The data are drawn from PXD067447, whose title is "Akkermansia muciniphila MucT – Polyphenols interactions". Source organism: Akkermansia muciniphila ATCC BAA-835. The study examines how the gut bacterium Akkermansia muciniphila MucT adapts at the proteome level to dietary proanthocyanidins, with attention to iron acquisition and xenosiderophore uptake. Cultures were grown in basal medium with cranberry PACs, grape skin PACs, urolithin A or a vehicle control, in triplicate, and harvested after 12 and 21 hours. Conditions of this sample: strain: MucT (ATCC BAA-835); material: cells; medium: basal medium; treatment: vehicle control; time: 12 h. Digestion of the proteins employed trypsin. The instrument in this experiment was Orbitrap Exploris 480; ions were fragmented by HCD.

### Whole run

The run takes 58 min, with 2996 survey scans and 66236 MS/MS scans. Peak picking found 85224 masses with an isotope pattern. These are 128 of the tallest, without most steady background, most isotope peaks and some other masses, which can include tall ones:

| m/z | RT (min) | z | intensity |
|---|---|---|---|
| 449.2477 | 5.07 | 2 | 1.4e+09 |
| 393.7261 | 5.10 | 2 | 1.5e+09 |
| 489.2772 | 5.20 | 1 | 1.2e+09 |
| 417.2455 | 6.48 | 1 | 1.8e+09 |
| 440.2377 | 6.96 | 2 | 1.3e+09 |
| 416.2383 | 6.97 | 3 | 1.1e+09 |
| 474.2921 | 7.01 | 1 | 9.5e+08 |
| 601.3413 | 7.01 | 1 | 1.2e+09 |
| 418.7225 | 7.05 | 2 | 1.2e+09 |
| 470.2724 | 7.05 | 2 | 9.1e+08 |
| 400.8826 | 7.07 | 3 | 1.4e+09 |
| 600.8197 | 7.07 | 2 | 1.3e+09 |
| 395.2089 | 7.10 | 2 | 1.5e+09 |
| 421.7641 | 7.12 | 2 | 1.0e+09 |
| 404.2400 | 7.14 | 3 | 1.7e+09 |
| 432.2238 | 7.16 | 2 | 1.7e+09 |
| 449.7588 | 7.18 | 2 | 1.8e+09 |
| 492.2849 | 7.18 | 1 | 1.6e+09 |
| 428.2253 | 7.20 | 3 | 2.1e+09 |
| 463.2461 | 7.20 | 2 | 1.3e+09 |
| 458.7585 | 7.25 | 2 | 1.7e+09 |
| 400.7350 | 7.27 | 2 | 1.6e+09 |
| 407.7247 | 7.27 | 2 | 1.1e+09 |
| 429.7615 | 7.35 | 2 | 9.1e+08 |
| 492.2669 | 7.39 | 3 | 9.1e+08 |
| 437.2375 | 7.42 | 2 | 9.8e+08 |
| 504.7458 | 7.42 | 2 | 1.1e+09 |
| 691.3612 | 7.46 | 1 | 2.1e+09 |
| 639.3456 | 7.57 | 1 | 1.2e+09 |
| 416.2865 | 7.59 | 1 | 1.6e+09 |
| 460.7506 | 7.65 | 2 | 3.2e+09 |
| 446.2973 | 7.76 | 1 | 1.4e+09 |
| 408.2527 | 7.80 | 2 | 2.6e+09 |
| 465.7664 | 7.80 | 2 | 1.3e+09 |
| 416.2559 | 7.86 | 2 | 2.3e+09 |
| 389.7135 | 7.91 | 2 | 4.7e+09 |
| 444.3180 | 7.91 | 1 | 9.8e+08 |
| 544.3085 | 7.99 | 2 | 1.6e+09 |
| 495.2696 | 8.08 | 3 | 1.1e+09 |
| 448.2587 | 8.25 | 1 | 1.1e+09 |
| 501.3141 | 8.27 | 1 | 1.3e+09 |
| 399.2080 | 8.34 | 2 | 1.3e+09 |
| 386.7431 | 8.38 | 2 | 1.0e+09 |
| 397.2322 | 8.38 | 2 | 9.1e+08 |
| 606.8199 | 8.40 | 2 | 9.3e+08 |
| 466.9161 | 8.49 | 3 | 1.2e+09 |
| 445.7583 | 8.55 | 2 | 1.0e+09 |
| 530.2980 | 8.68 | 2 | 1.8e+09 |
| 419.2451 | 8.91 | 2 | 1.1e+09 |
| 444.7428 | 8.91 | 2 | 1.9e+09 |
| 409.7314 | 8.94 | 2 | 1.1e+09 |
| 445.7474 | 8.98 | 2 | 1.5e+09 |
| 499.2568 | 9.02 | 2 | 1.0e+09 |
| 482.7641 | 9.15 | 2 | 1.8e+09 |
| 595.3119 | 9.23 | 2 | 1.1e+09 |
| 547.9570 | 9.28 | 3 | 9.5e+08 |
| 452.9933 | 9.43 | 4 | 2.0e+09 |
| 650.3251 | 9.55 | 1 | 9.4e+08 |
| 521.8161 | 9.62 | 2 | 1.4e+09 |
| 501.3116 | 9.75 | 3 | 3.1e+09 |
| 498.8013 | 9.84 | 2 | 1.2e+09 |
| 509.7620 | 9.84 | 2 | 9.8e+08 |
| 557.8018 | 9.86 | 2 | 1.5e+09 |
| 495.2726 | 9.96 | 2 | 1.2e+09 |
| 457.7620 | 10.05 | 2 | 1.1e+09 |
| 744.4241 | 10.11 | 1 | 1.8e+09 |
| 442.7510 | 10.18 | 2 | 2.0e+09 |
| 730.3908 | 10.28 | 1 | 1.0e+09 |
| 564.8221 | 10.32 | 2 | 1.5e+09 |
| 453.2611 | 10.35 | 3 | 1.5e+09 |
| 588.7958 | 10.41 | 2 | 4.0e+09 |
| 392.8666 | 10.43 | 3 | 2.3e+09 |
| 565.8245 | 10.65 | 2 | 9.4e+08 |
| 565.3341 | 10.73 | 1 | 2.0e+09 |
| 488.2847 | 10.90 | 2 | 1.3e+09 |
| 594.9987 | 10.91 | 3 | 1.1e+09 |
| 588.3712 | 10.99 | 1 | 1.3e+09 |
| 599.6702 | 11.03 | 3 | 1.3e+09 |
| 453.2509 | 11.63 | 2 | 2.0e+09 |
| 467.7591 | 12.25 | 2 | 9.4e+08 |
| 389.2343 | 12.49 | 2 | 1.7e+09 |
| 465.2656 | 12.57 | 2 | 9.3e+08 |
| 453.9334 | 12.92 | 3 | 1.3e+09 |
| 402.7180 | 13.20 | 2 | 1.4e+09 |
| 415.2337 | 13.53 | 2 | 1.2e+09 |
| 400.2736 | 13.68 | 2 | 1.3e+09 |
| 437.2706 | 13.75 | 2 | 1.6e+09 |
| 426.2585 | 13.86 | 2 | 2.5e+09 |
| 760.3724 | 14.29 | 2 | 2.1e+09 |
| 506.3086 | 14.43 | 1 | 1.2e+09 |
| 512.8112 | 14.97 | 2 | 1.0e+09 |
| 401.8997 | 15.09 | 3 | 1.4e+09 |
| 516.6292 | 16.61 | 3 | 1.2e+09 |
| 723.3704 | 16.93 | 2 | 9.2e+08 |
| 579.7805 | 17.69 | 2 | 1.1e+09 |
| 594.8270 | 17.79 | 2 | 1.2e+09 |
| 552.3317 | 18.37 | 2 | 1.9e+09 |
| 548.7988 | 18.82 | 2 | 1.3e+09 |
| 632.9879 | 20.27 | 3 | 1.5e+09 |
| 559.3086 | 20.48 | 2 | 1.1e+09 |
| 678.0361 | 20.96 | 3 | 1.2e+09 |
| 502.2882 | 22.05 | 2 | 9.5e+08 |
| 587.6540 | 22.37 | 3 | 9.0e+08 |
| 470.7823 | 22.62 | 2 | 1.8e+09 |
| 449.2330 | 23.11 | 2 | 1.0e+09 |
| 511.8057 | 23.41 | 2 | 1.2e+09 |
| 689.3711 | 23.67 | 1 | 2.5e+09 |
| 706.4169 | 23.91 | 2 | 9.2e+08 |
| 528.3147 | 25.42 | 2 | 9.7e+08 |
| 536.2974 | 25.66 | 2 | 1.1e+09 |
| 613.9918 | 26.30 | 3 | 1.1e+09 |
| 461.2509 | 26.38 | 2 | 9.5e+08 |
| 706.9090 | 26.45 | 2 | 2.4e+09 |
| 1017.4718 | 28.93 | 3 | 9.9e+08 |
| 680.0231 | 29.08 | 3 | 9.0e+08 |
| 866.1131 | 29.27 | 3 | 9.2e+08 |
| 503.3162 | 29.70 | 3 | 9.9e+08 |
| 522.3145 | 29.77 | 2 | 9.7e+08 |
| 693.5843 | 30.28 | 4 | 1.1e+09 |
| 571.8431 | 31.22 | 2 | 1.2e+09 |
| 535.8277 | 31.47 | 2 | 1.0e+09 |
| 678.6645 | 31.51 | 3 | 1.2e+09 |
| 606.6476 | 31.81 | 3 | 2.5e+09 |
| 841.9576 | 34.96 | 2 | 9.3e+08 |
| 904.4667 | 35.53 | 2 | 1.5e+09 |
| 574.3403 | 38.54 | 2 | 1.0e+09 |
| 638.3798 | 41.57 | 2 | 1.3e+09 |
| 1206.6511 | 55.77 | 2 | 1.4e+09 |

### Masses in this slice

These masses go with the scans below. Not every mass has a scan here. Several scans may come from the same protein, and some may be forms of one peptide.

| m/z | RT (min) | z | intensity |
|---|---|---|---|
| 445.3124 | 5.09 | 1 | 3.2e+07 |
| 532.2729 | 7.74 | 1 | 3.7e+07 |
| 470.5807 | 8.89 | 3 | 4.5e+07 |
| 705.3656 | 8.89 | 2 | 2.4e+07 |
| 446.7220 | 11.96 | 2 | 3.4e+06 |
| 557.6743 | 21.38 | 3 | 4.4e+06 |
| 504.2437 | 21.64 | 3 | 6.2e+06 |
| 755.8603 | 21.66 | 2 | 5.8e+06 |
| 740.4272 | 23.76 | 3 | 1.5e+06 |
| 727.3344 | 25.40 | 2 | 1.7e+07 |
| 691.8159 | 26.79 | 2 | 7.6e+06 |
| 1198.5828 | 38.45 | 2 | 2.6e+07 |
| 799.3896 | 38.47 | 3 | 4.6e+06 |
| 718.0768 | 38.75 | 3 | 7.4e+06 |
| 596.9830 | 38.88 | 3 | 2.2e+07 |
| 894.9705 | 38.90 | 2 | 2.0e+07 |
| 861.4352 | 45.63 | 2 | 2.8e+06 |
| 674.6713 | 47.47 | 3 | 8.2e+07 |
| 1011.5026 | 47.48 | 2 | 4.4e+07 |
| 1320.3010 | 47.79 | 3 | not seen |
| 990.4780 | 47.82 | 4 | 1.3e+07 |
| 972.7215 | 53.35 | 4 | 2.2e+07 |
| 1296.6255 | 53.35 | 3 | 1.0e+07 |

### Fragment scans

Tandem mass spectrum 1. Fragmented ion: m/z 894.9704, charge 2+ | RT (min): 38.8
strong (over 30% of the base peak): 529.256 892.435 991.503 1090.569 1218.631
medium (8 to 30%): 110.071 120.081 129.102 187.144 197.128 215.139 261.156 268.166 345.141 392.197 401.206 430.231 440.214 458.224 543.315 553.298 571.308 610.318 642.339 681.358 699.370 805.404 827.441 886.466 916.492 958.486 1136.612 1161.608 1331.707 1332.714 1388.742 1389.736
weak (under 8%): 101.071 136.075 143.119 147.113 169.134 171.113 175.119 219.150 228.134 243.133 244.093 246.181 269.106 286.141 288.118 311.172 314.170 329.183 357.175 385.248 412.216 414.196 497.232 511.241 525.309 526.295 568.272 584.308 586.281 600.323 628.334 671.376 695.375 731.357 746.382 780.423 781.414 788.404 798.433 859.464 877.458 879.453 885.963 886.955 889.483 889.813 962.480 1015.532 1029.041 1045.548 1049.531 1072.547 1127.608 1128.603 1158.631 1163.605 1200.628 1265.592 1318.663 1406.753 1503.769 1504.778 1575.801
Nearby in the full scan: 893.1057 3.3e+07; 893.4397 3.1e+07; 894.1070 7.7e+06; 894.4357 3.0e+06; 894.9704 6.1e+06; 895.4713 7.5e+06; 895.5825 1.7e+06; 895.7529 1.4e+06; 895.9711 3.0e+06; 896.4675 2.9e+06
Peak annotations: y1+ at 147.113, y3+ at 261.156, y4+ at 392.197, y5+ at 529.256, y6+ at 642.339, y7+ at 805.404, y8+ at 892.435, y9+ at 991.503, y10+ at 1090.569, y11+ at 1161.608, y12+ at 1218.631, y13+ at 1331.707, y14+ at 1388.742, y15+ at 1503.769, b2+ at 215.139, b4+ at 401.206, b5+ at 458.224, b6+ at 571.308, b7+ at 628.334, b8+ at 699.370, b9+ at 798.433, y1-H2O+ at 129.102, y12-H2O+ at 1200.628, b2-H2O+ at 197.128, b3-H2O+ at 268.166, b5-H2O+ at 440.214, b6-H2O+ at 553.298, b7-H2O+ at 610.318, b8-H2O+ at 681.358, b9-H2O+ at 780.423, a2+ at 187.144, a5+ at 430.231, a6+ at 543.315, a8+ at 671.376, precursor-H2O++ at 885.963, internal GI-CO at 143.119, internal GI at 171.113, internal GIG at 228.134, internal ADG at 244.093, internal HM at 269.106, internal DGI at 286.141, internal TAD at 288.118, internal TADG at 345.141, internal ADGI at 357.175, Imm-H at 110.071, Imm-Y at 136.075, y13+ iso1 at 1332.714, y14+ iso1 at 1389.736, y15+ iso1 at 1504.778
Peptide matches:
1. LTADGIGAVVSYIHMGGK	secure, 99%
Protein: Elongation factor Ts (tsf, B2UPX5)

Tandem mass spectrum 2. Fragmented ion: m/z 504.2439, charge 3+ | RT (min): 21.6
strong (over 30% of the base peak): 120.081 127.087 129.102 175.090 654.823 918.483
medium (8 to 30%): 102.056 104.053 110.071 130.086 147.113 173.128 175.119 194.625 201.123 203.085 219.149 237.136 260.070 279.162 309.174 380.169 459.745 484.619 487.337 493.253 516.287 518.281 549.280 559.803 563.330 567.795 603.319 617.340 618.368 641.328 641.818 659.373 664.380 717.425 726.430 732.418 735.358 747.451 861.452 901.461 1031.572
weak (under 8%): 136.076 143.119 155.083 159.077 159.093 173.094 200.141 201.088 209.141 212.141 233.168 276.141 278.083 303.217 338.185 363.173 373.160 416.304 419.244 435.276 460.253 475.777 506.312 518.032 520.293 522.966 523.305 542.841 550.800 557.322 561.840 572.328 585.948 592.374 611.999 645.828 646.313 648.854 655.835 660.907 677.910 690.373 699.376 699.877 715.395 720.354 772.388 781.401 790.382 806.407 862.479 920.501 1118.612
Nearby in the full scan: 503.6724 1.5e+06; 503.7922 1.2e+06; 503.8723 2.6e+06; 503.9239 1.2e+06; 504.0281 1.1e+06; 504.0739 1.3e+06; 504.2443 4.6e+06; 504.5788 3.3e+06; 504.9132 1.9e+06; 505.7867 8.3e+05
Peak annotations: y1+ at 147.113, y2+ at 303.217, y3+ at 416.304, y4+ at 487.337, y5+ at 618.368, y6+ at 732.418, y8+ at 918.483, y8++ at 459.745, y9+ at 1031.572, y9++ at 516.287, y10++ at 559.803, y11++ at 603.319, y12++ at 654.823, b2+ at 203.085, y1-H2O+ at 129.102, y1-NH3+ at 130.086, y3-NH3++ at 200.141, y6-NH3+ at 715.395, y8-NH3+ at 901.461, y10-H2O++ at 550.800, y12-NH3++ at 646.313, a2+ at 175.090, internal CSS-H2O at 260.070, internal CSS at 278.083, Imm-E at 102.056, Imm-M at 104.053
Peptide matches:
1. AMCSSIGENMALRK	secure, 99%
Protein: Elongation factor Ts (tsf, B2UPX5)

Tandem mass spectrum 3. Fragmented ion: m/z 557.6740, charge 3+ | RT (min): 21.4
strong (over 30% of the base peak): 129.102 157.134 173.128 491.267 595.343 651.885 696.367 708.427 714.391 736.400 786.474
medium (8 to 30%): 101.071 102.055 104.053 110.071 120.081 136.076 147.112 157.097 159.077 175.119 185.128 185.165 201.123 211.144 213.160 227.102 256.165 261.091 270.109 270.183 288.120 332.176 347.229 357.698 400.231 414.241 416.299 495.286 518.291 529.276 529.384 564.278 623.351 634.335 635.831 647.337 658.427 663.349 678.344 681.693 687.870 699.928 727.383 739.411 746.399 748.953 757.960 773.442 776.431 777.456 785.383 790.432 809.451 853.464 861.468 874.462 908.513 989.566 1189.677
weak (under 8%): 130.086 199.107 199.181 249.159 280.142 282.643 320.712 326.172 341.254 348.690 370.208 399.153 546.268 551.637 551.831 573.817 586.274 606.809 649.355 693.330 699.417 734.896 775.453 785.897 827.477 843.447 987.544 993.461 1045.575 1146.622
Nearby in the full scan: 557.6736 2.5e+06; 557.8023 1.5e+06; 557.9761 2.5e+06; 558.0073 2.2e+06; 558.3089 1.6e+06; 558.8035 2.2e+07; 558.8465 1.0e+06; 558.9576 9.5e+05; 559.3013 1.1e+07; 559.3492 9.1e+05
Peak annotations: y1+ at 147.112, y3+ at 347.229, y7+ at 790.432, y8+ at 861.468, y9+ at 989.566, y9++ at 495.286, y10++ at 551.831, y11+ at 1189.677, y11++ at 595.343, y12++ at 651.885, y13++ at 708.427, y14++ at 757.960, y15++ at 786.474, b2+ at 157.097, b3+ at 256.165, y1-NH3+ at 130.086, y13-H2O++ at 699.417, y14-H2O++ at 748.953, a2+ at 129.102, internal GVL at 270.183, Imm-E at 102.055
Peptide matches:
1. VGVLLSIKAGKEETVK	secure, 99%
Protein: Elongation factor Ts (tsf, B2UPX5)

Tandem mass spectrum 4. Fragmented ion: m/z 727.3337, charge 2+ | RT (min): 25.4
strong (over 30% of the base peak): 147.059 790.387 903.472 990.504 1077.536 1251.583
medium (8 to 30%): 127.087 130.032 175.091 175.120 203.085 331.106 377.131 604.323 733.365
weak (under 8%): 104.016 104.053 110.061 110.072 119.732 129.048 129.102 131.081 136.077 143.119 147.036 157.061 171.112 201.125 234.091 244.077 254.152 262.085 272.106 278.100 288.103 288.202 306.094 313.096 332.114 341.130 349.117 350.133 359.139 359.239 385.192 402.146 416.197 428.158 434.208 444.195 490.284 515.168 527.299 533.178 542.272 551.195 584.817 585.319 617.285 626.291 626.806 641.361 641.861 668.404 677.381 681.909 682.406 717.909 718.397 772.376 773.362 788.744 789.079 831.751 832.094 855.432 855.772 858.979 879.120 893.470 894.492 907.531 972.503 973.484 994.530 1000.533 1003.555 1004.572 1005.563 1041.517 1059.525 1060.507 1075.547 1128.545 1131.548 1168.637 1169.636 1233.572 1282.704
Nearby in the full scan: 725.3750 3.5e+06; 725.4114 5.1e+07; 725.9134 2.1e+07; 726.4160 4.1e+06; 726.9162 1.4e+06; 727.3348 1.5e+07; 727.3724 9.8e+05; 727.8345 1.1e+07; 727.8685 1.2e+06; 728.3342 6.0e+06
Compared with scan 2, the neutral mass is about 57.06 Da lighter. Recurring here: that scan's b2+. Moved by the same mass, divided by the ion's charge: scan 2's y3+ to 359.239, y12++ to 626.291 (y11++ here).
Peak annotations: y1+ at 175.120, y2+ at 288.202, y3+ at 359.239, y4+ at 490.284, y5+ at 604.323, y6+ at 733.365, y7+ at 790.387, y8+ at 903.472, y9+ at 990.504, y10+ at 1077.536, y11+ at 1251.583, y11++ at 626.291, b2+ at 203.085, b3+ at 377.131, b5+ at 551.195, y7-H2O+ at 772.376, y7-NH3+ at 773.362, y9-NH3+ at 973.484, y10-H2O+ at 1059.525, y10-NH3+ at 1060.507, y11-H2O+ at 1233.572, y11-H2O++ at 617.285, a2+ at 175.091, internal IG-CO at 143.119, internal IG at 171.112, internal SI at 201.125, internal C(pam)S-CO at 234.091, internal C(pam)S at 262.085, internal MC(pam)-CO at 278.100, internal MC(pam) at 306.094, internal C(pam)SS-H2O at 331.106, internal C(pam)SS at 349.117, Imm-M at 104.053
Peptide matches:
1. AMC(pam)SSIGENMALR	probable, 90%
Protein: Elongation factor Ts (tsf, B2UPX5)

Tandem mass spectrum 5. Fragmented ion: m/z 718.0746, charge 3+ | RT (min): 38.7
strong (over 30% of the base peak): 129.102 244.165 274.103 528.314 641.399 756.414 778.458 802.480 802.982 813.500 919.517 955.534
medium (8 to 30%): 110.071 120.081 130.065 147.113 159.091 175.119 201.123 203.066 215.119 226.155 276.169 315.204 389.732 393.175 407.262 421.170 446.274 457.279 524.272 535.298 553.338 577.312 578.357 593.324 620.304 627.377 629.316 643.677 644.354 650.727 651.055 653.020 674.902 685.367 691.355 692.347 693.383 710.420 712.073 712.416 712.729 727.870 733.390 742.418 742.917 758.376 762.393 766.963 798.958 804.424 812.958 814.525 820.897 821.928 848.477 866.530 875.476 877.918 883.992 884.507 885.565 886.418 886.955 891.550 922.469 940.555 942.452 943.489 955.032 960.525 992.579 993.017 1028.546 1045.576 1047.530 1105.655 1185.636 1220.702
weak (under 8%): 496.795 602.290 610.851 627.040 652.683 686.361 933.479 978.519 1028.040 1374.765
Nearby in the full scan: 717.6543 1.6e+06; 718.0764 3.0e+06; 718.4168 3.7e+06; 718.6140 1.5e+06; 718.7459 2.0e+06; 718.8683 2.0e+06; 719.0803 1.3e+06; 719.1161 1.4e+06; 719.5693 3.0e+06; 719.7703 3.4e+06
Peak annotations: y1+ at 147.113, y2+ at 244.165, y3+ at 315.204, y5+ at 457.279, y6+ at 528.314, y7+ at 641.399, y8+ at 778.458, y8++ at 389.732, y9+ at 891.550, y9++ at 446.274, y10+ at 992.579, y10++ at 496.795, y11++ at 553.338, y12+ at 1220.702, y12++ at 610.851, y13++ at 674.902, y14++ at 710.420, y15++ at 766.963, y16++ at 802.480, y17++ at 866.530, y18+++ at 627.040, y19+++ at 650.727, b2+ at 203.066, b3+ at 274.103, b4+ at 421.170, b6+ at 620.304, b7+ at 733.390, b8+ at 804.424, b10++ at 524.272, b13+ at 1374.765, b14++ at 756.414, b15++ at 812.958, b16++ at 848.477, b17++ at 883.992, b18++ at 919.517, b19++ at 955.032, y1-H2O+ at 129.102, y2-H2O+ at 226.155, b6-H2O+ at 602.290, b17-NH3++ at 875.476, a4+ at 393.175, precursor-H2O+++ at 712.073, Imm-H at 110.071, Imm-F at 120.081, y18+++ iso1 at 627.377, y19+++ iso1 at 651.055, y16++ iso1 at 802.982, b19++ iso1 at 955.534
Peptide matches:
1. SDAFKALAKDLTLHIAAAAPK	secure, 99%
Protein: Elongation factor Ts (tsf, B2UPX5)
Likely also present: KLEIRVDDAGDGNAADWGIIANGMLTR/4 at m/z 718.61, with y1+ at 175.119, y2+ at 276.169, y5+ at 577.312, y6+ at 691.355, y7+ at 762.393, y10+ at 1045.576

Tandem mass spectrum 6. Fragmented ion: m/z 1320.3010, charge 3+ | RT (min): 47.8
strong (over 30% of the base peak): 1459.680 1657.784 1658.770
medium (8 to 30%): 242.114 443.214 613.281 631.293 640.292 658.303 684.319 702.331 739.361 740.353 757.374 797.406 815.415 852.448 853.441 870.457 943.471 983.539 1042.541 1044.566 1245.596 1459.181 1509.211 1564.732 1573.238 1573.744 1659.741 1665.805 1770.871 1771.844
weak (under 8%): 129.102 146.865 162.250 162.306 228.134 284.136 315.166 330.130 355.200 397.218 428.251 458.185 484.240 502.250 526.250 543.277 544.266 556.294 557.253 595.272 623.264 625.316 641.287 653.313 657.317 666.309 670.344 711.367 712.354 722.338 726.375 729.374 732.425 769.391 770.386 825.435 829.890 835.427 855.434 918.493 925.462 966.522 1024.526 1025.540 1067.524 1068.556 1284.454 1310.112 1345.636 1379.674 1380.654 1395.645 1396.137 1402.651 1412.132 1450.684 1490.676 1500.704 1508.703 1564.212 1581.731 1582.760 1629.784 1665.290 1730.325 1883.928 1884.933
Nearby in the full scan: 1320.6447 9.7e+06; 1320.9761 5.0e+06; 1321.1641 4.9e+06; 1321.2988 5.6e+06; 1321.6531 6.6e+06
Peak annotations: y6+ at 732.425, y12+ at 1379.674, y15++ at 855.434, y26++ at 1459.181, y27++ at 1508.703, b5+ at 502.250, b6+ at 631.293, b7+ at 702.331, b8+ at 815.415, b9+ at 943.471, b10+ at 1042.541, y1-H2O+ at 129.102, y14-NH3+ at 1564.732, b3-H2O+ at 242.114, b4-H2O+ at 355.200, b5-H2O+ at 484.240, b6-H2O+ at 613.281, b7-H2O+ at 684.319, b8-H2O+ at 797.406, b9-H2O+ at 925.462, b10-H2O+ at 1024.526, b26-H2O++ at 1412.132, internal EEA at 330.130, internal LEEA at 443.214
Peptide matches:
1. ASTLEEALQVPMAEGSTEEYIKAMC(pam)SSIGENMALRK	outside chance, 35%
Protein: Elongation factor Ts (tsf, B2UPX5), if the peptide is right

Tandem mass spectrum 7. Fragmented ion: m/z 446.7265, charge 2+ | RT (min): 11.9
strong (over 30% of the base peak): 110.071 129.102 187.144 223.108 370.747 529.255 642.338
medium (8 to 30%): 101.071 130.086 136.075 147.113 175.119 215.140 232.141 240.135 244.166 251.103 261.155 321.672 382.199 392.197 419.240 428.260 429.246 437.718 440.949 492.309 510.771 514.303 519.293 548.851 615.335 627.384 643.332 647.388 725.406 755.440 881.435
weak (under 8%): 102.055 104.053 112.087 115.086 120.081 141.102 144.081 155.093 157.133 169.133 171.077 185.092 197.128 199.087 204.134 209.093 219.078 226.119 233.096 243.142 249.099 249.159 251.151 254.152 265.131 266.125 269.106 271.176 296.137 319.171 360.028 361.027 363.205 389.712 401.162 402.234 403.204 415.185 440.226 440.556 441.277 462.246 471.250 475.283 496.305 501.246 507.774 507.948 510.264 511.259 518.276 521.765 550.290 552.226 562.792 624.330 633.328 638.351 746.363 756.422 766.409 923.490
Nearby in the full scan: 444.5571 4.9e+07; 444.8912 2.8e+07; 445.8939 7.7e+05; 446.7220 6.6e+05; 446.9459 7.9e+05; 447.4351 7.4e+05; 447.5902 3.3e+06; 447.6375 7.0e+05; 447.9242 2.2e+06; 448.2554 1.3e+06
Relative to scan 1, the neutral mass is about 896.49 Da lighter. Shared peaks include scan 1's y1+, y3+, y4+, y5+ and y6+.
Peak annotations: y1+ at 147.113, y2+ at 204.134, y3+ at 261.155, y4+ at 392.197, y5+ at 529.255, y5++ at 265.131, y6+ at 642.338, y6++ at 321.672, y7++ at 403.204, b2+ at 251.103, b4+ at 501.246, y1-H2O+ at 129.102, y1-NH3+ at 130.086, a2+ at 223.108, precursor-H2O++ at 437.718, Imm-M at 104.053, Imm-H at 110.071, Imm-Y at 136.075
Peptide matches:
1. SYIHMGGK	probable, 90%
Protein: Elongation factor Ts (tsf, B2UPX5)

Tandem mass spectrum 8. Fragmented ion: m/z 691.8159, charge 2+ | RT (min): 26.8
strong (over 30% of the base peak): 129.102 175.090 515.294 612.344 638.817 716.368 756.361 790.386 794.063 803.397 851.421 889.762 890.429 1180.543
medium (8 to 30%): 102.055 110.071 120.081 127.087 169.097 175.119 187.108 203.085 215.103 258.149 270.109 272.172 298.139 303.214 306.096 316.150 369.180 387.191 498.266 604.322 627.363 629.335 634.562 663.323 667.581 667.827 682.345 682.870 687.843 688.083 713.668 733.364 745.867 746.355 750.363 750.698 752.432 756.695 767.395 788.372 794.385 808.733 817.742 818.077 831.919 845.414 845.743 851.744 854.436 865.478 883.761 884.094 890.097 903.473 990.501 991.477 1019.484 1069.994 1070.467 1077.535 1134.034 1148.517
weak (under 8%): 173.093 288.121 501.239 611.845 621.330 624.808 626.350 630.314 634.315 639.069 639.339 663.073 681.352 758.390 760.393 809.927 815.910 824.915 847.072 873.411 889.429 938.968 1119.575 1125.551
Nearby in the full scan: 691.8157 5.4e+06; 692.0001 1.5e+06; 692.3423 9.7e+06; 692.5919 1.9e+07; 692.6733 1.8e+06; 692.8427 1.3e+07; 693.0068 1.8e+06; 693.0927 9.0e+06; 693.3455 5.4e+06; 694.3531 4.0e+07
Compared with scan 4, the neutral mass is about 71.04 Da lighter. Recurring here: scan 4's b2+, y1+, y5+, y6+, y7+, y8+, y9+ and y10+. Shifted by that mass: scan 4's b3+ to 306.096, y11+ to 1180.543.
Peak annotations: y1+ at 175.119, y5+ at 604.322, y6+ at 733.364, y7+ at 790.386, y8+ at 903.473, y9+ at 990.501, y10+ at 1077.535, y11+ at 1180.543, b2+ at 203.085, b3+ at 306.096, a2+ at 175.090, Imm-E at 102.055
Peptide matches:
1. AMCSSIGENMALR	secure, 99%
Protein: Elongation factor Ts (tsf, B2UPX5)

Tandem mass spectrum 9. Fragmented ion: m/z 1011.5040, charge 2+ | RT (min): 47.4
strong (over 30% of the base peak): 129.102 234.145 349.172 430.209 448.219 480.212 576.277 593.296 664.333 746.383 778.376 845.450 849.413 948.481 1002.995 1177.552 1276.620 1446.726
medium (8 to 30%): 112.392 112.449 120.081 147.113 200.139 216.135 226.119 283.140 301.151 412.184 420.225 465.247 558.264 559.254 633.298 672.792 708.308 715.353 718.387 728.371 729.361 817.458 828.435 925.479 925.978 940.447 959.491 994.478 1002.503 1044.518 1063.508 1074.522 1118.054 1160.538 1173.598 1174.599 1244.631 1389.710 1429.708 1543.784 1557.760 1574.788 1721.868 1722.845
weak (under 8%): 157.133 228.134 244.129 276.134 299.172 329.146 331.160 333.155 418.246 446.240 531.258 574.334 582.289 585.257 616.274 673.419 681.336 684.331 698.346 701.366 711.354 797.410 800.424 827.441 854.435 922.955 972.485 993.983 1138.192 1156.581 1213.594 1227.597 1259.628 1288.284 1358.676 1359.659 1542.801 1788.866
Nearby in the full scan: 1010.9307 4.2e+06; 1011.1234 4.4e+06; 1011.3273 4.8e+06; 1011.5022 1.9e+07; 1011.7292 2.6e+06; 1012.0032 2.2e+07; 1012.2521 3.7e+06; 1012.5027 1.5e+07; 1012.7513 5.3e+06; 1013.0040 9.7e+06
Peak annotations: y1+ at 147.113, y2+ at 234.145, y3+ at 349.172, y4+ at 480.212, y5+ at 593.296, y6+ at 664.333, y7+ at 778.376, y8+ at 849.413, y9+ at 948.481, y10+ at 1063.508, y11+ at 1177.552, y12+ at 1276.620, y13+ at 1389.710, y14+ at 1446.726, y15+ at 1574.788, y17++ at 925.479, b3+ at 301.151, b4+ at 448.219, b5+ at 576.277, b6+ at 633.298, b7+ at 746.383, b8+ at 845.450, b9+ at 959.491, b10+ at 1074.522, b11+ at 1173.598, b12+ at 1244.631, b13+ at 1358.676, b14+ at 1429.708, b14++ at 715.353, b15+ at 1542.801, b17+ at 1788.866, y1-H2O+ at 129.102, y2-H2O+ at 216.135, y3-H2O+ at 331.160, y15-NH3+ at 1557.760, b3-H2O+ at 283.140, b4-H2O+ at 430.209, b5-H2O+ at 558.264, b5-NH3+ at 559.254, b6-NH3+ at 616.274, b7-H2O+ at 728.371, b7-NH3+ at 729.361, b8-H2O+ at 827.441, b12-NH3+ at 1227.597, a4+ at 420.225, a7+ at 718.387, a8+ at 817.458, precursor-H2O++ at 1002.503, precursor-NH3++ at 1002.995, internal DK at 244.129, internal FQ at 276.134, internal QGL at 299.172, internal VND at 329.146, internal FQG at 333.155, internal FQGL at 446.240, Imm-F at 120.081, y17++ iso1 at 925.978
Peptide matches:
1. GDKFQGLVNDVANALMDSK	secure, 99%
Protein: Elongation factor Ts (tsf, B2UPX5)

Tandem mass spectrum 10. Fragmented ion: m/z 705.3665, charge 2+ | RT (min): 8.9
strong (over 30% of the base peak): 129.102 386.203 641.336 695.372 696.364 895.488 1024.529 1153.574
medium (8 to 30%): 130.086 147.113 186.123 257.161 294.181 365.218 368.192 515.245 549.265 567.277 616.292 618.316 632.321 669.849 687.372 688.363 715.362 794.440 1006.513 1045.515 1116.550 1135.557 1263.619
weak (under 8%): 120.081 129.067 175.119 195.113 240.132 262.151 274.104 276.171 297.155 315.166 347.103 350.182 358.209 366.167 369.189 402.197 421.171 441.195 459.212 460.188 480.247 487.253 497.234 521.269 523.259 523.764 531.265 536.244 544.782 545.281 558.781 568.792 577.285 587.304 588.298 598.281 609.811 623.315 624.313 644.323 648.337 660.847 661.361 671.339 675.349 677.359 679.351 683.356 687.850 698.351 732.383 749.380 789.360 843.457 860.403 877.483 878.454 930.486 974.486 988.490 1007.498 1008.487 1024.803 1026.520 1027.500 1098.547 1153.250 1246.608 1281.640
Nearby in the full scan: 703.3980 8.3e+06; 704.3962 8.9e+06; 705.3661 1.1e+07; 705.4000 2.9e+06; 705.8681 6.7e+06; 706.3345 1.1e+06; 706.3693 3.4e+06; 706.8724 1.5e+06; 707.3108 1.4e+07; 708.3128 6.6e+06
Peak annotations: y1+ at 147.113, y2+ at 294.181, y3+ at 365.218, y4+ at 480.247, y5+ at 567.277, y6+ at 695.372, y7+ at 794.440, y8+ at 895.488, y9+ at 1024.529, y10+ at 1153.574, y10++ at 577.285, y11++ at 641.336, y12++ at 669.849, b2+ at 129.067, b3+ at 257.161, b4+ at 386.203, b5+ at 515.245, b6+ at 616.292, b7+ at 715.362, b8+ at 843.457, b9+ at 930.486, b10+ at 1045.515, b10++ at 523.259, b11+ at 1116.550, b11++ at 558.781, b12+ at 1263.619, y1-H2O+ at 129.102, y1-NH3+ at 130.086, y2-H2O+ at 276.171, y5-H2O+ at 549.265, y6-H2O+ at 677.359, y8-H2O+ at 877.483, y8-NH3+ at 878.454, y9-H2O+ at 1006.513, y9-NH3+ at 1007.498, y10-H2O+ at 1135.557, y12-H2O++ at 660.847, b3-NH3+ at 240.132, b4-H2O+ at 368.192, b5-H2O+ at 497.234, b6-H2O+ at 598.281, b10-H2O+ at 1027.500, b11-H2O+ at 1098.547, a4+ at 358.209, a5+ at 487.253, a6+ at 588.298, a7+ at 687.372, precursor-H2O++ at 696.364, internal GK at 186.123, internal SDA at 274.104, internal GKE-H2O at 297.155, internal GKE at 315.166, internal KSDA at 402.197, internal SDAF at 421.171, internal EETV at 459.212, Imm-F at 120.081, b10++ iso1 at 523.764
Peptide matches:
1. AGKEETVKSDAFK	secure, 99%
Protein: Elongation factor Ts (tsf, B2UPX5)

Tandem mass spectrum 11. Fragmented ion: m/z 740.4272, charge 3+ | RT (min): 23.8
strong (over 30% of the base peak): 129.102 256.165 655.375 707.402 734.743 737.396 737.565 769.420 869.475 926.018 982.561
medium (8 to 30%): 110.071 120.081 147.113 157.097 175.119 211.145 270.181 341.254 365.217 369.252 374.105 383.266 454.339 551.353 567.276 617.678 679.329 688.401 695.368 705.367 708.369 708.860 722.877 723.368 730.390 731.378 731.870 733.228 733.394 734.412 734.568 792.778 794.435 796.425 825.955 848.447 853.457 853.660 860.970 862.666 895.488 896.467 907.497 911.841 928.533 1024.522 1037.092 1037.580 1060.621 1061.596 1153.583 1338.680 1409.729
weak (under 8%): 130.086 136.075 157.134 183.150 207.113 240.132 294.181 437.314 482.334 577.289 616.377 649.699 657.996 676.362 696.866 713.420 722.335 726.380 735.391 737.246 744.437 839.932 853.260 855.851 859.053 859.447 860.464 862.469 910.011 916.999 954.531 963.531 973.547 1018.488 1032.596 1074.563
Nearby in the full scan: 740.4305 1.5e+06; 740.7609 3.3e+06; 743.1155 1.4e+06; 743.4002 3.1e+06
Relative to scan 3, this peptide measures about 548.26 Da heavier. Recurring here: that scan's b2+, b3+ and y1+. Shifted by that mass, divided by the ion's charge: scan 3's y3+ to 895.488 (y8+ here), y7+ to 1338.680 (y12+ here), y8+ to 1409.729 (y13+ here), y9++ to 769.420 (y14++ here), y10++ to 825.955 (y15++ here).
Peak annotations: y1+ at 147.113, y2+ at 294.181, y3+ at 365.217, y5+ at 567.276, y6+ at 695.368, y7+ at 794.435, y8+ at 895.488, y9+ at 1024.522, y10+ at 1153.583, y10++ at 577.289, y12+ at 1338.680, y13+ at 1409.729, y13++ at 705.367, y14++ at 769.420, y15++ at 825.955, y16++ at 869.475, y17++ at 926.018, y18++ at 982.561, y18+++ at 655.375, y19+++ at 688.401, y20++ at 1060.621, y20+++ at 707.402, b2+ at 157.097, b3+ at 256.165, b4+ at 369.252, b5+ at 482.334, b14++ at 713.420, b19++ at 963.531, b20++ at 1037.092, y1-NH3+ at 130.086, y13-NH3++ at 696.866, y16-H2O++ at 860.464, y16-NH3++ at 860.970, y17-H2O++ at 916.999, y18-H2O++ at 973.547, b6-H2O+ at 551.353, b19-H2O++ at 954.531, a2+ at 129.102, a4+ at 341.254, a5+ at 454.339, precursor-H2O+++ at 734.412, precursor-NH3+++ at 734.743, internal GVL at 270.181, internal GVLL at 383.266, Imm-F at 120.081
Peptide matches:
1. VGVLLSIKAGKEETVKSDAFK	secure, 99%
Protein: Elongation factor Ts (tsf, B2UPX5)

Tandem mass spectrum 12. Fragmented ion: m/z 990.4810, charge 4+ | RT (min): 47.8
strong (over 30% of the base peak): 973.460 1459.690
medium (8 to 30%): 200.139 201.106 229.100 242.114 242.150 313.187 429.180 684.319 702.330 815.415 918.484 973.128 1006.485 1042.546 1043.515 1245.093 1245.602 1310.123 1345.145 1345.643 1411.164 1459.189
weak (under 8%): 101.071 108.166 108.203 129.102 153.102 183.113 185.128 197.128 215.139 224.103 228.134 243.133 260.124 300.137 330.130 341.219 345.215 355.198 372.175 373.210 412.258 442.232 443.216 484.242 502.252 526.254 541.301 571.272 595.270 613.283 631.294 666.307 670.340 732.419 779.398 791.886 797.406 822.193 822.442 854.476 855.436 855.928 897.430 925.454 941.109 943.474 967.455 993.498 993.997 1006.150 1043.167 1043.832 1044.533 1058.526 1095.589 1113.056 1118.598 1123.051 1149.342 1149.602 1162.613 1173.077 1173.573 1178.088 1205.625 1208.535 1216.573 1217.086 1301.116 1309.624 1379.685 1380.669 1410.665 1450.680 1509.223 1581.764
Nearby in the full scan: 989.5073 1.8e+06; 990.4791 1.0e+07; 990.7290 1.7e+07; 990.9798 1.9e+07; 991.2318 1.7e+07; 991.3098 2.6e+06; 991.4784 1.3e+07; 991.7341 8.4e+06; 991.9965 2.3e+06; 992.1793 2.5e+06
Peak annotations: y6+ at 732.419, y8+ at 918.484, y10+ at 1118.598, y11+ at 1205.625, y12+ at 1379.685, y14+ at 1581.764, y15++ at 855.436, y17++ at 993.498, y20++ at 1173.077, y21++ at 1216.573, y22++ at 1245.093, y23++ at 1309.624, y24++ at 1345.145, y25++ at 1410.665, y26++ at 1459.189, y26+++ at 973.128, y27+++ at 1006.150, b3+ at 260.124, b4+ at 373.210, b5+ at 502.252, b6+ at 631.294, b7+ at 702.330, b8+ at 815.415, b9+ at 943.474, b10+ at 1042.546, y1-H2O+ at 129.102, y3-NH3++ at 200.139, y23-NH3++ at 1301.116, y26-NH3++ at 1450.680, b3-H2O+ at 242.114, b4-H2O+ at 355.198, b5-H2O+ at 484.242, b6-H2O+ at 613.283, b7-H2O+ at 684.319, b8-H2O+ at 797.406, b9-H2O+ at 925.454, a4+ at 345.215, internal PMA at 300.137, internal ALQ at 313.187, internal EEA at 330.130, internal LQV at 341.219, internal LEE at 372.175, internal ALQV at 412.258, internal PMAE at 429.180, internal EALQ at 442.232, internal LEEA at 443.216, Imm-Q at 101.071, y17++ iso1 at 993.997, y20++ iso1 at 1173.573, y22++ iso1 at 1245.602, y23++ iso1 at 1310.123, y24++ iso1 at 1345.643, y25++ iso1 at 1411.164, y26++ iso1 at 1459.690
Peptide matches:
1. ASTLEEALQVPMAEGSTEEYIKAMC(pam)SSIGENMALRK	probable, 90%
Protein: Elongation factor Ts (tsf, B2UPX5)

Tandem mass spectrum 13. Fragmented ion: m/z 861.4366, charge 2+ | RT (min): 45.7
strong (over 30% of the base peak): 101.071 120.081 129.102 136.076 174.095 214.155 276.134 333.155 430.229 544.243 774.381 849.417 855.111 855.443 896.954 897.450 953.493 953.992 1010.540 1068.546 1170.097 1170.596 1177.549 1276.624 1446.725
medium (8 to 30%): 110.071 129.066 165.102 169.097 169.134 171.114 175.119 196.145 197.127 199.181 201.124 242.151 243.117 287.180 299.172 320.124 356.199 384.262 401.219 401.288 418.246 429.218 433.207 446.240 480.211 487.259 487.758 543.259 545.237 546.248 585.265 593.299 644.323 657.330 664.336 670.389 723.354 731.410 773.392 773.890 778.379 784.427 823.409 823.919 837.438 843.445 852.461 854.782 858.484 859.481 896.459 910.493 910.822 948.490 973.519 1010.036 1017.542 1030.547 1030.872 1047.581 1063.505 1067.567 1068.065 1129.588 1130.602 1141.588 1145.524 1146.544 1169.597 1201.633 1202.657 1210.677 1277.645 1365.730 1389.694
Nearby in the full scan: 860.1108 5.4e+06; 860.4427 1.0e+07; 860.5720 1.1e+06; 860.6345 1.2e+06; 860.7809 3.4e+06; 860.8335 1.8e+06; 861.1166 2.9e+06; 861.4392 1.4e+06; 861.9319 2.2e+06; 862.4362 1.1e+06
Compared with scan 9, the neutral mass is about 300.13 Da lighter. Shared peaks include scan 9's y7+, y8+, y9+, y10+, y11+, y12+, y13+ and y14+. Shifted by that mass: scan 9's b5+ to 276.134 (b2+ here), b6+ to 333.155 (b3+ here), b7+ to 446.240 (b4+ here), b10+ to 774.381 (b7+ here).
Peak annotations: y4+ at 480.211, y5+ at 593.299, y6+ at 664.336, y7+ at 778.379, y8+ at 849.417, y9+ at 948.490, y10+ at 1063.505, y11+ at 1177.549, y12+ at 1276.624, y13+ at 1389.694, y14+ at 1446.725, b2+ at 276.134, b3+ at 333.155, b4+ at 446.240, b7+ at 774.381, y1-H2O+ at 129.102, b4-NH3+ at 429.218, b8-H2O+ at 855.443, a4+ at 418.246, internal QGL at 299.172, Imm-Q at 101.071, Imm-F at 120.081
Peptide matches:
1. FQGLVNDVANALMDSK	probable, 90%
Protein: Elongation factor Ts (tsf, B2UPX5)

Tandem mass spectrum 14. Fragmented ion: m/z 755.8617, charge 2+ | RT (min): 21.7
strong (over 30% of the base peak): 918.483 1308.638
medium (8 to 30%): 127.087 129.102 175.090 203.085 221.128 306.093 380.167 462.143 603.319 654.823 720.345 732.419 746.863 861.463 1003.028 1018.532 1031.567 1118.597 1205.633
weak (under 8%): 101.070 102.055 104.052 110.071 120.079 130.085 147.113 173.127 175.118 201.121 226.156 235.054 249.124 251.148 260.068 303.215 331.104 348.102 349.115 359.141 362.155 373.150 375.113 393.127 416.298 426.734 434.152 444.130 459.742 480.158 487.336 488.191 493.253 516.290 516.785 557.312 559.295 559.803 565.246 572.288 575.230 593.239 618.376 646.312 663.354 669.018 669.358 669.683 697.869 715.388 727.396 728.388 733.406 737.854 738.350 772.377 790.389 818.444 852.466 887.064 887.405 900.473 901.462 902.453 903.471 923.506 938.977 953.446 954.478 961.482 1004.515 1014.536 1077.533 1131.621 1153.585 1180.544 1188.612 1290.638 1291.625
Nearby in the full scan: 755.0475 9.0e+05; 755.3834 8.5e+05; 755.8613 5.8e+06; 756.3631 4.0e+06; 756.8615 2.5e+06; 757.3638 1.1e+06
The same neutral mass as scan 2, at another charge and at about the same time. Recurring here: that scan's y6+, y8+, y8++, y9+, y9++, y10++, y11++ and y12++.
Peak annotations: y1+ at 147.113, y2+ at 303.215, y3+ at 416.298, y4+ at 487.336, y5+ at 618.376, y6+ at 732.419, y7+ at 861.463, y8+ at 918.483, y8++ at 459.742, y9+ at 1031.567, y9++ at 516.290, y10+ at 1118.597, y10++ at 559.803, y11+ at 1205.633, y11++ at 603.319, y12+ at 1308.638, y12++ at 654.823, y13++ at 720.345, b2+ at 203.085, b3+ at 306.093, b4+ at 393.127, b5+ at 480.158, b6+ at 593.239, y1-H2O+ at 129.102, y1-NH3+ at 130.085, y6-NH3+ at 715.388, y8-H2O+ at 900.473, y8-NH3+ at 901.462, y9-NH3+ at 1014.536, y11-NH3+ at 1188.612, y12-H2O+ at 1290.638, y12-NH3+ at 1291.625, y12-NH3++ at 646.312, b4-H2O+ at 375.113, b5-H2O+ at 462.143, b6-H2O+ at 575.230, a2+ at 175.090, a6+ at 565.246, precursor-H2O++ at 746.863, Imm-E at 102.055, Imm-M at 104.052
Peptide matches:
1. AMCSSIGENMALRK	secure, 99%
Protein: Elongation factor Ts (tsf, B2UPX5)

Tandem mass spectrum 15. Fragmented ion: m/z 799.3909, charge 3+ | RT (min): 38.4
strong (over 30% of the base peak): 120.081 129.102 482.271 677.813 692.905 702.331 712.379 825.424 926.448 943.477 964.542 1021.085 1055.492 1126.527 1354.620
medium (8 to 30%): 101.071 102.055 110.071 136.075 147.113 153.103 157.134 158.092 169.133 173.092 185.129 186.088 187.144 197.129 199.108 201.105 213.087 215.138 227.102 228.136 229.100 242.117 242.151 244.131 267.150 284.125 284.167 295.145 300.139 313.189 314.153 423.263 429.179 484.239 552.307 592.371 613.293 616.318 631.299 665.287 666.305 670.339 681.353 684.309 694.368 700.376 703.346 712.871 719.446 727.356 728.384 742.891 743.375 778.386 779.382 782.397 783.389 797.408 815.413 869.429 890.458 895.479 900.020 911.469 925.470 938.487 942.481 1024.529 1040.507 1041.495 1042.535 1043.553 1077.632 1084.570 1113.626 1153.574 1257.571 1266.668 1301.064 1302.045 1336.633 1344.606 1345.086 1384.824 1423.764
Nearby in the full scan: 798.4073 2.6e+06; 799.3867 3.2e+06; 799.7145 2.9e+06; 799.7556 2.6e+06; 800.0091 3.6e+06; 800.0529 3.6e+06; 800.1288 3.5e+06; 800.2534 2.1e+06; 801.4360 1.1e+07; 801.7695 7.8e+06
Against scan 12, the neutral mass is about 1562.74 Da lighter. The peaks in common include scan 12's b6+, b7+, b8+, b9+ and b10+. Moved by the same mass, divided by the ion's charge: that scan's y26++ to 677.813 (y12++ here).
Peak annotations: y1+ at 147.113, y3+ at 423.263, y4+ at 552.307, y5+ at 681.353, y6+ at 782.397, y7+ at 869.429, y8+ at 926.448, y9+ at 1055.492, y10+ at 1126.527, y11+ at 1257.571, y12+ at 1354.620, y12++ at 677.813, y13++ at 727.356, b6+ at 631.299, b7+ at 702.331, b8+ at 815.413, b9+ at 943.477, b10+ at 1042.535, y1-H2O+ at 129.102, y12-H2O+ at 1336.633, b3-H2O+ at 242.117, b5-H2O+ at 484.239, b6-H2O+ at 613.293, b7-H2O+ at 684.309, b8-H2O+ at 797.408, b9-H2O+ at 925.470, b10-H2O+ at 1024.529, internal PMA at 300.139, internal ALQ at 313.189, internal PMAE at 429.179, Imm-Q at 101.071, Imm-E at 102.055, Imm-Y at 136.075
Peptide matches:
1. ASTLEEALQVPMAEGSTEEYIK	secure, 99%
Protein: Elongation factor Ts (tsf, B2UPX5)

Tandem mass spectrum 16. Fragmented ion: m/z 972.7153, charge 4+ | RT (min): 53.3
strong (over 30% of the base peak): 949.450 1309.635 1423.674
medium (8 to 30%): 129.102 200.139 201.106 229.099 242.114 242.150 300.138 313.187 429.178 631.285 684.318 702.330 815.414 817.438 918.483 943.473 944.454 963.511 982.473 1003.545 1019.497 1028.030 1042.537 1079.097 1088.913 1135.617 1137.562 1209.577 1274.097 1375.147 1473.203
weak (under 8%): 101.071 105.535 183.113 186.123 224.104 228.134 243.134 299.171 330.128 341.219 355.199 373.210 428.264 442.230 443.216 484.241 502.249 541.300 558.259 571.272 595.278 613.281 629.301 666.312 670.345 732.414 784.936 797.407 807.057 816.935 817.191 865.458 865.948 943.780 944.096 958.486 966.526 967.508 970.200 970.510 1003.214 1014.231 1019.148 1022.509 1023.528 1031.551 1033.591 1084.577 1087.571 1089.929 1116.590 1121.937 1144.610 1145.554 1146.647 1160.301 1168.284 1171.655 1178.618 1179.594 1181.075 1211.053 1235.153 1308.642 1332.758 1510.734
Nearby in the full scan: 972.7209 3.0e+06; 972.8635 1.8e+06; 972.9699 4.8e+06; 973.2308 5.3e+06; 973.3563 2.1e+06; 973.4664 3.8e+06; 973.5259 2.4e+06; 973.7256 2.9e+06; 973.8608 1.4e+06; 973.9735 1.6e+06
Against scan 12, the neutral mass is about 71.06 Da lighter. Shared peaks include that scan's b5+, b6+, b7+, b8+, b9+, b10+, y6+ and y8+. Moved by the same mass, divided by the ion's charge: that scan's y12+ to 1308.642, y14+ to 1510.734, y20++ to 1137.562, y22++ to 1209.577, y23++ to 1274.097.
Peak annotations: y6+ at 732.414, y8+ at 918.483, y9+ at 1031.551, y12+ at 1308.642, y14+ at 1510.734, y18++ at 1022.509, y20++ at 1137.562, y21++ at 1181.075, y22++ at 1209.577, y23++ at 1274.097, y24++ at 1309.635, y25++ at 1375.147, y26++ at 1423.674, y26+++ at 949.450, y27++ at 1473.203, y27+++ at 982.473, b4+ at 373.210, b5+ at 502.249, b6+ at 631.285, b7+ at 702.330, b8+ at 815.414, b9+ at 943.473, b10+ at 1042.537, y1-H2O+ at 129.102, y3-NH3++ at 200.139, b3-H2O+ at 242.114, b4-H2O+ at 355.199, b5-H2O+ at 484.241, b6-H2O+ at 613.281, b7-H2O+ at 684.318, b8-H2O+ at 797.407, internal PM-CO at 201.106, internal QV at 228.134, internal PM at 229.099, internal LQ at 242.150, internal LE at 243.134, internal PMA at 300.138, internal ALQ at 313.187, internal EEA at 330.128, internal LQV at 341.219, internal PMAE at 429.178, internal EALQ at 442.230, internal LEEA at 443.216, Imm-Q at 101.071
Peptide matches:
1. ASTLEEALQVPMAEGSTEEYIKAMCSSIGENMALRK	probable, 90%
Protein: Elongation factor Ts (tsf, B2UPX5)
Likely also present: QGLEFALPITIEDGVWIGGHAVIAPGVR/3 at m/z 972.54, with b3+ at 299.171, y4+ at 428.264, y11+ at 1033.591, y13+ at 1332.758

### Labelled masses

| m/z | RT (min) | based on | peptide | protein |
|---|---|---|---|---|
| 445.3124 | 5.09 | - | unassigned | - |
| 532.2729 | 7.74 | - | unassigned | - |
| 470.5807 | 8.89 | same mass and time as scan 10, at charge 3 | AGKEETVKSDAFK | tsf |
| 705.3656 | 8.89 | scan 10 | AGKEETVKSDAFK | tsf |
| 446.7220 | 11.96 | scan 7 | SYIHMGGK | tsf |
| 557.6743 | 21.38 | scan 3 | VGVLLSIKAGKEETVK | tsf |
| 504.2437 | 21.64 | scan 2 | AMCSSIGENMALRK | tsf |
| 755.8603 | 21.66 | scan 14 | AMCSSIGENMALRK | tsf |
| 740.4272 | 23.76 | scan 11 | VGVLLSIKAGKEETVKSDAFK | tsf |
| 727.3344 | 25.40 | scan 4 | AMC(pam)SSIGENMALR | tsf |
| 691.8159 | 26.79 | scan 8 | AMCSSIGENMALR | tsf |
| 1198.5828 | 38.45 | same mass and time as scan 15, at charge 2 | ASTLEEALQVPMAEGSTEEYIK | tsf |
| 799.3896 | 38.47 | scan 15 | ASTLEEALQVPMAEGSTEEYIK | tsf |
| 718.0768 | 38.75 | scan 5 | SDAFKALAKDLTLHIAAAAPK | tsf |
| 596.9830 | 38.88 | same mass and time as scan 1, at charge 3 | LTADGIGAVVSYIHMGGK | tsf |
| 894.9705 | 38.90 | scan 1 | LTADGIGAVVSYIHMGGK | tsf |
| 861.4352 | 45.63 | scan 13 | FQGLVNDVANALMDSK | tsf |
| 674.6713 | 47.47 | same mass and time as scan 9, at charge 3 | GDKFQGLVNDVANALMDSK | tsf |
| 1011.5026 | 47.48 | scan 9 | GDKFQGLVNDVANALMDSK | tsf |
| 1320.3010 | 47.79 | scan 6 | ASTLEEALQVPMAEGSTEEYIKAMC(pam)SSIGENMALRK (only a guess) | tsf, if the peptide is right |
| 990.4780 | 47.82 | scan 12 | ASTLEEALQVPMAEGSTEEYIKAMC(pam)SSIGENMALRK | tsf |
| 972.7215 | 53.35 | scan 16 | ASTLEEALQVPMAEGSTEEYIKAMCSSIGENMALRK | tsf |
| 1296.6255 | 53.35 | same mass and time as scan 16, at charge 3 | ASTLEEALQVPMAEGSTEEYIKAMCSSIGENMALRK | tsf |

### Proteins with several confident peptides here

- Scans 1, 2, 3, 4, 5, 7, 8, 9, 10, 11, 12, 13, 14, 15 and 16: 12 peptides of Elongation factor Ts (tsf, B2UPX5). These scans cover residues 88-142 and 146-200 of its 292 residues. Scan 6 may belong here too.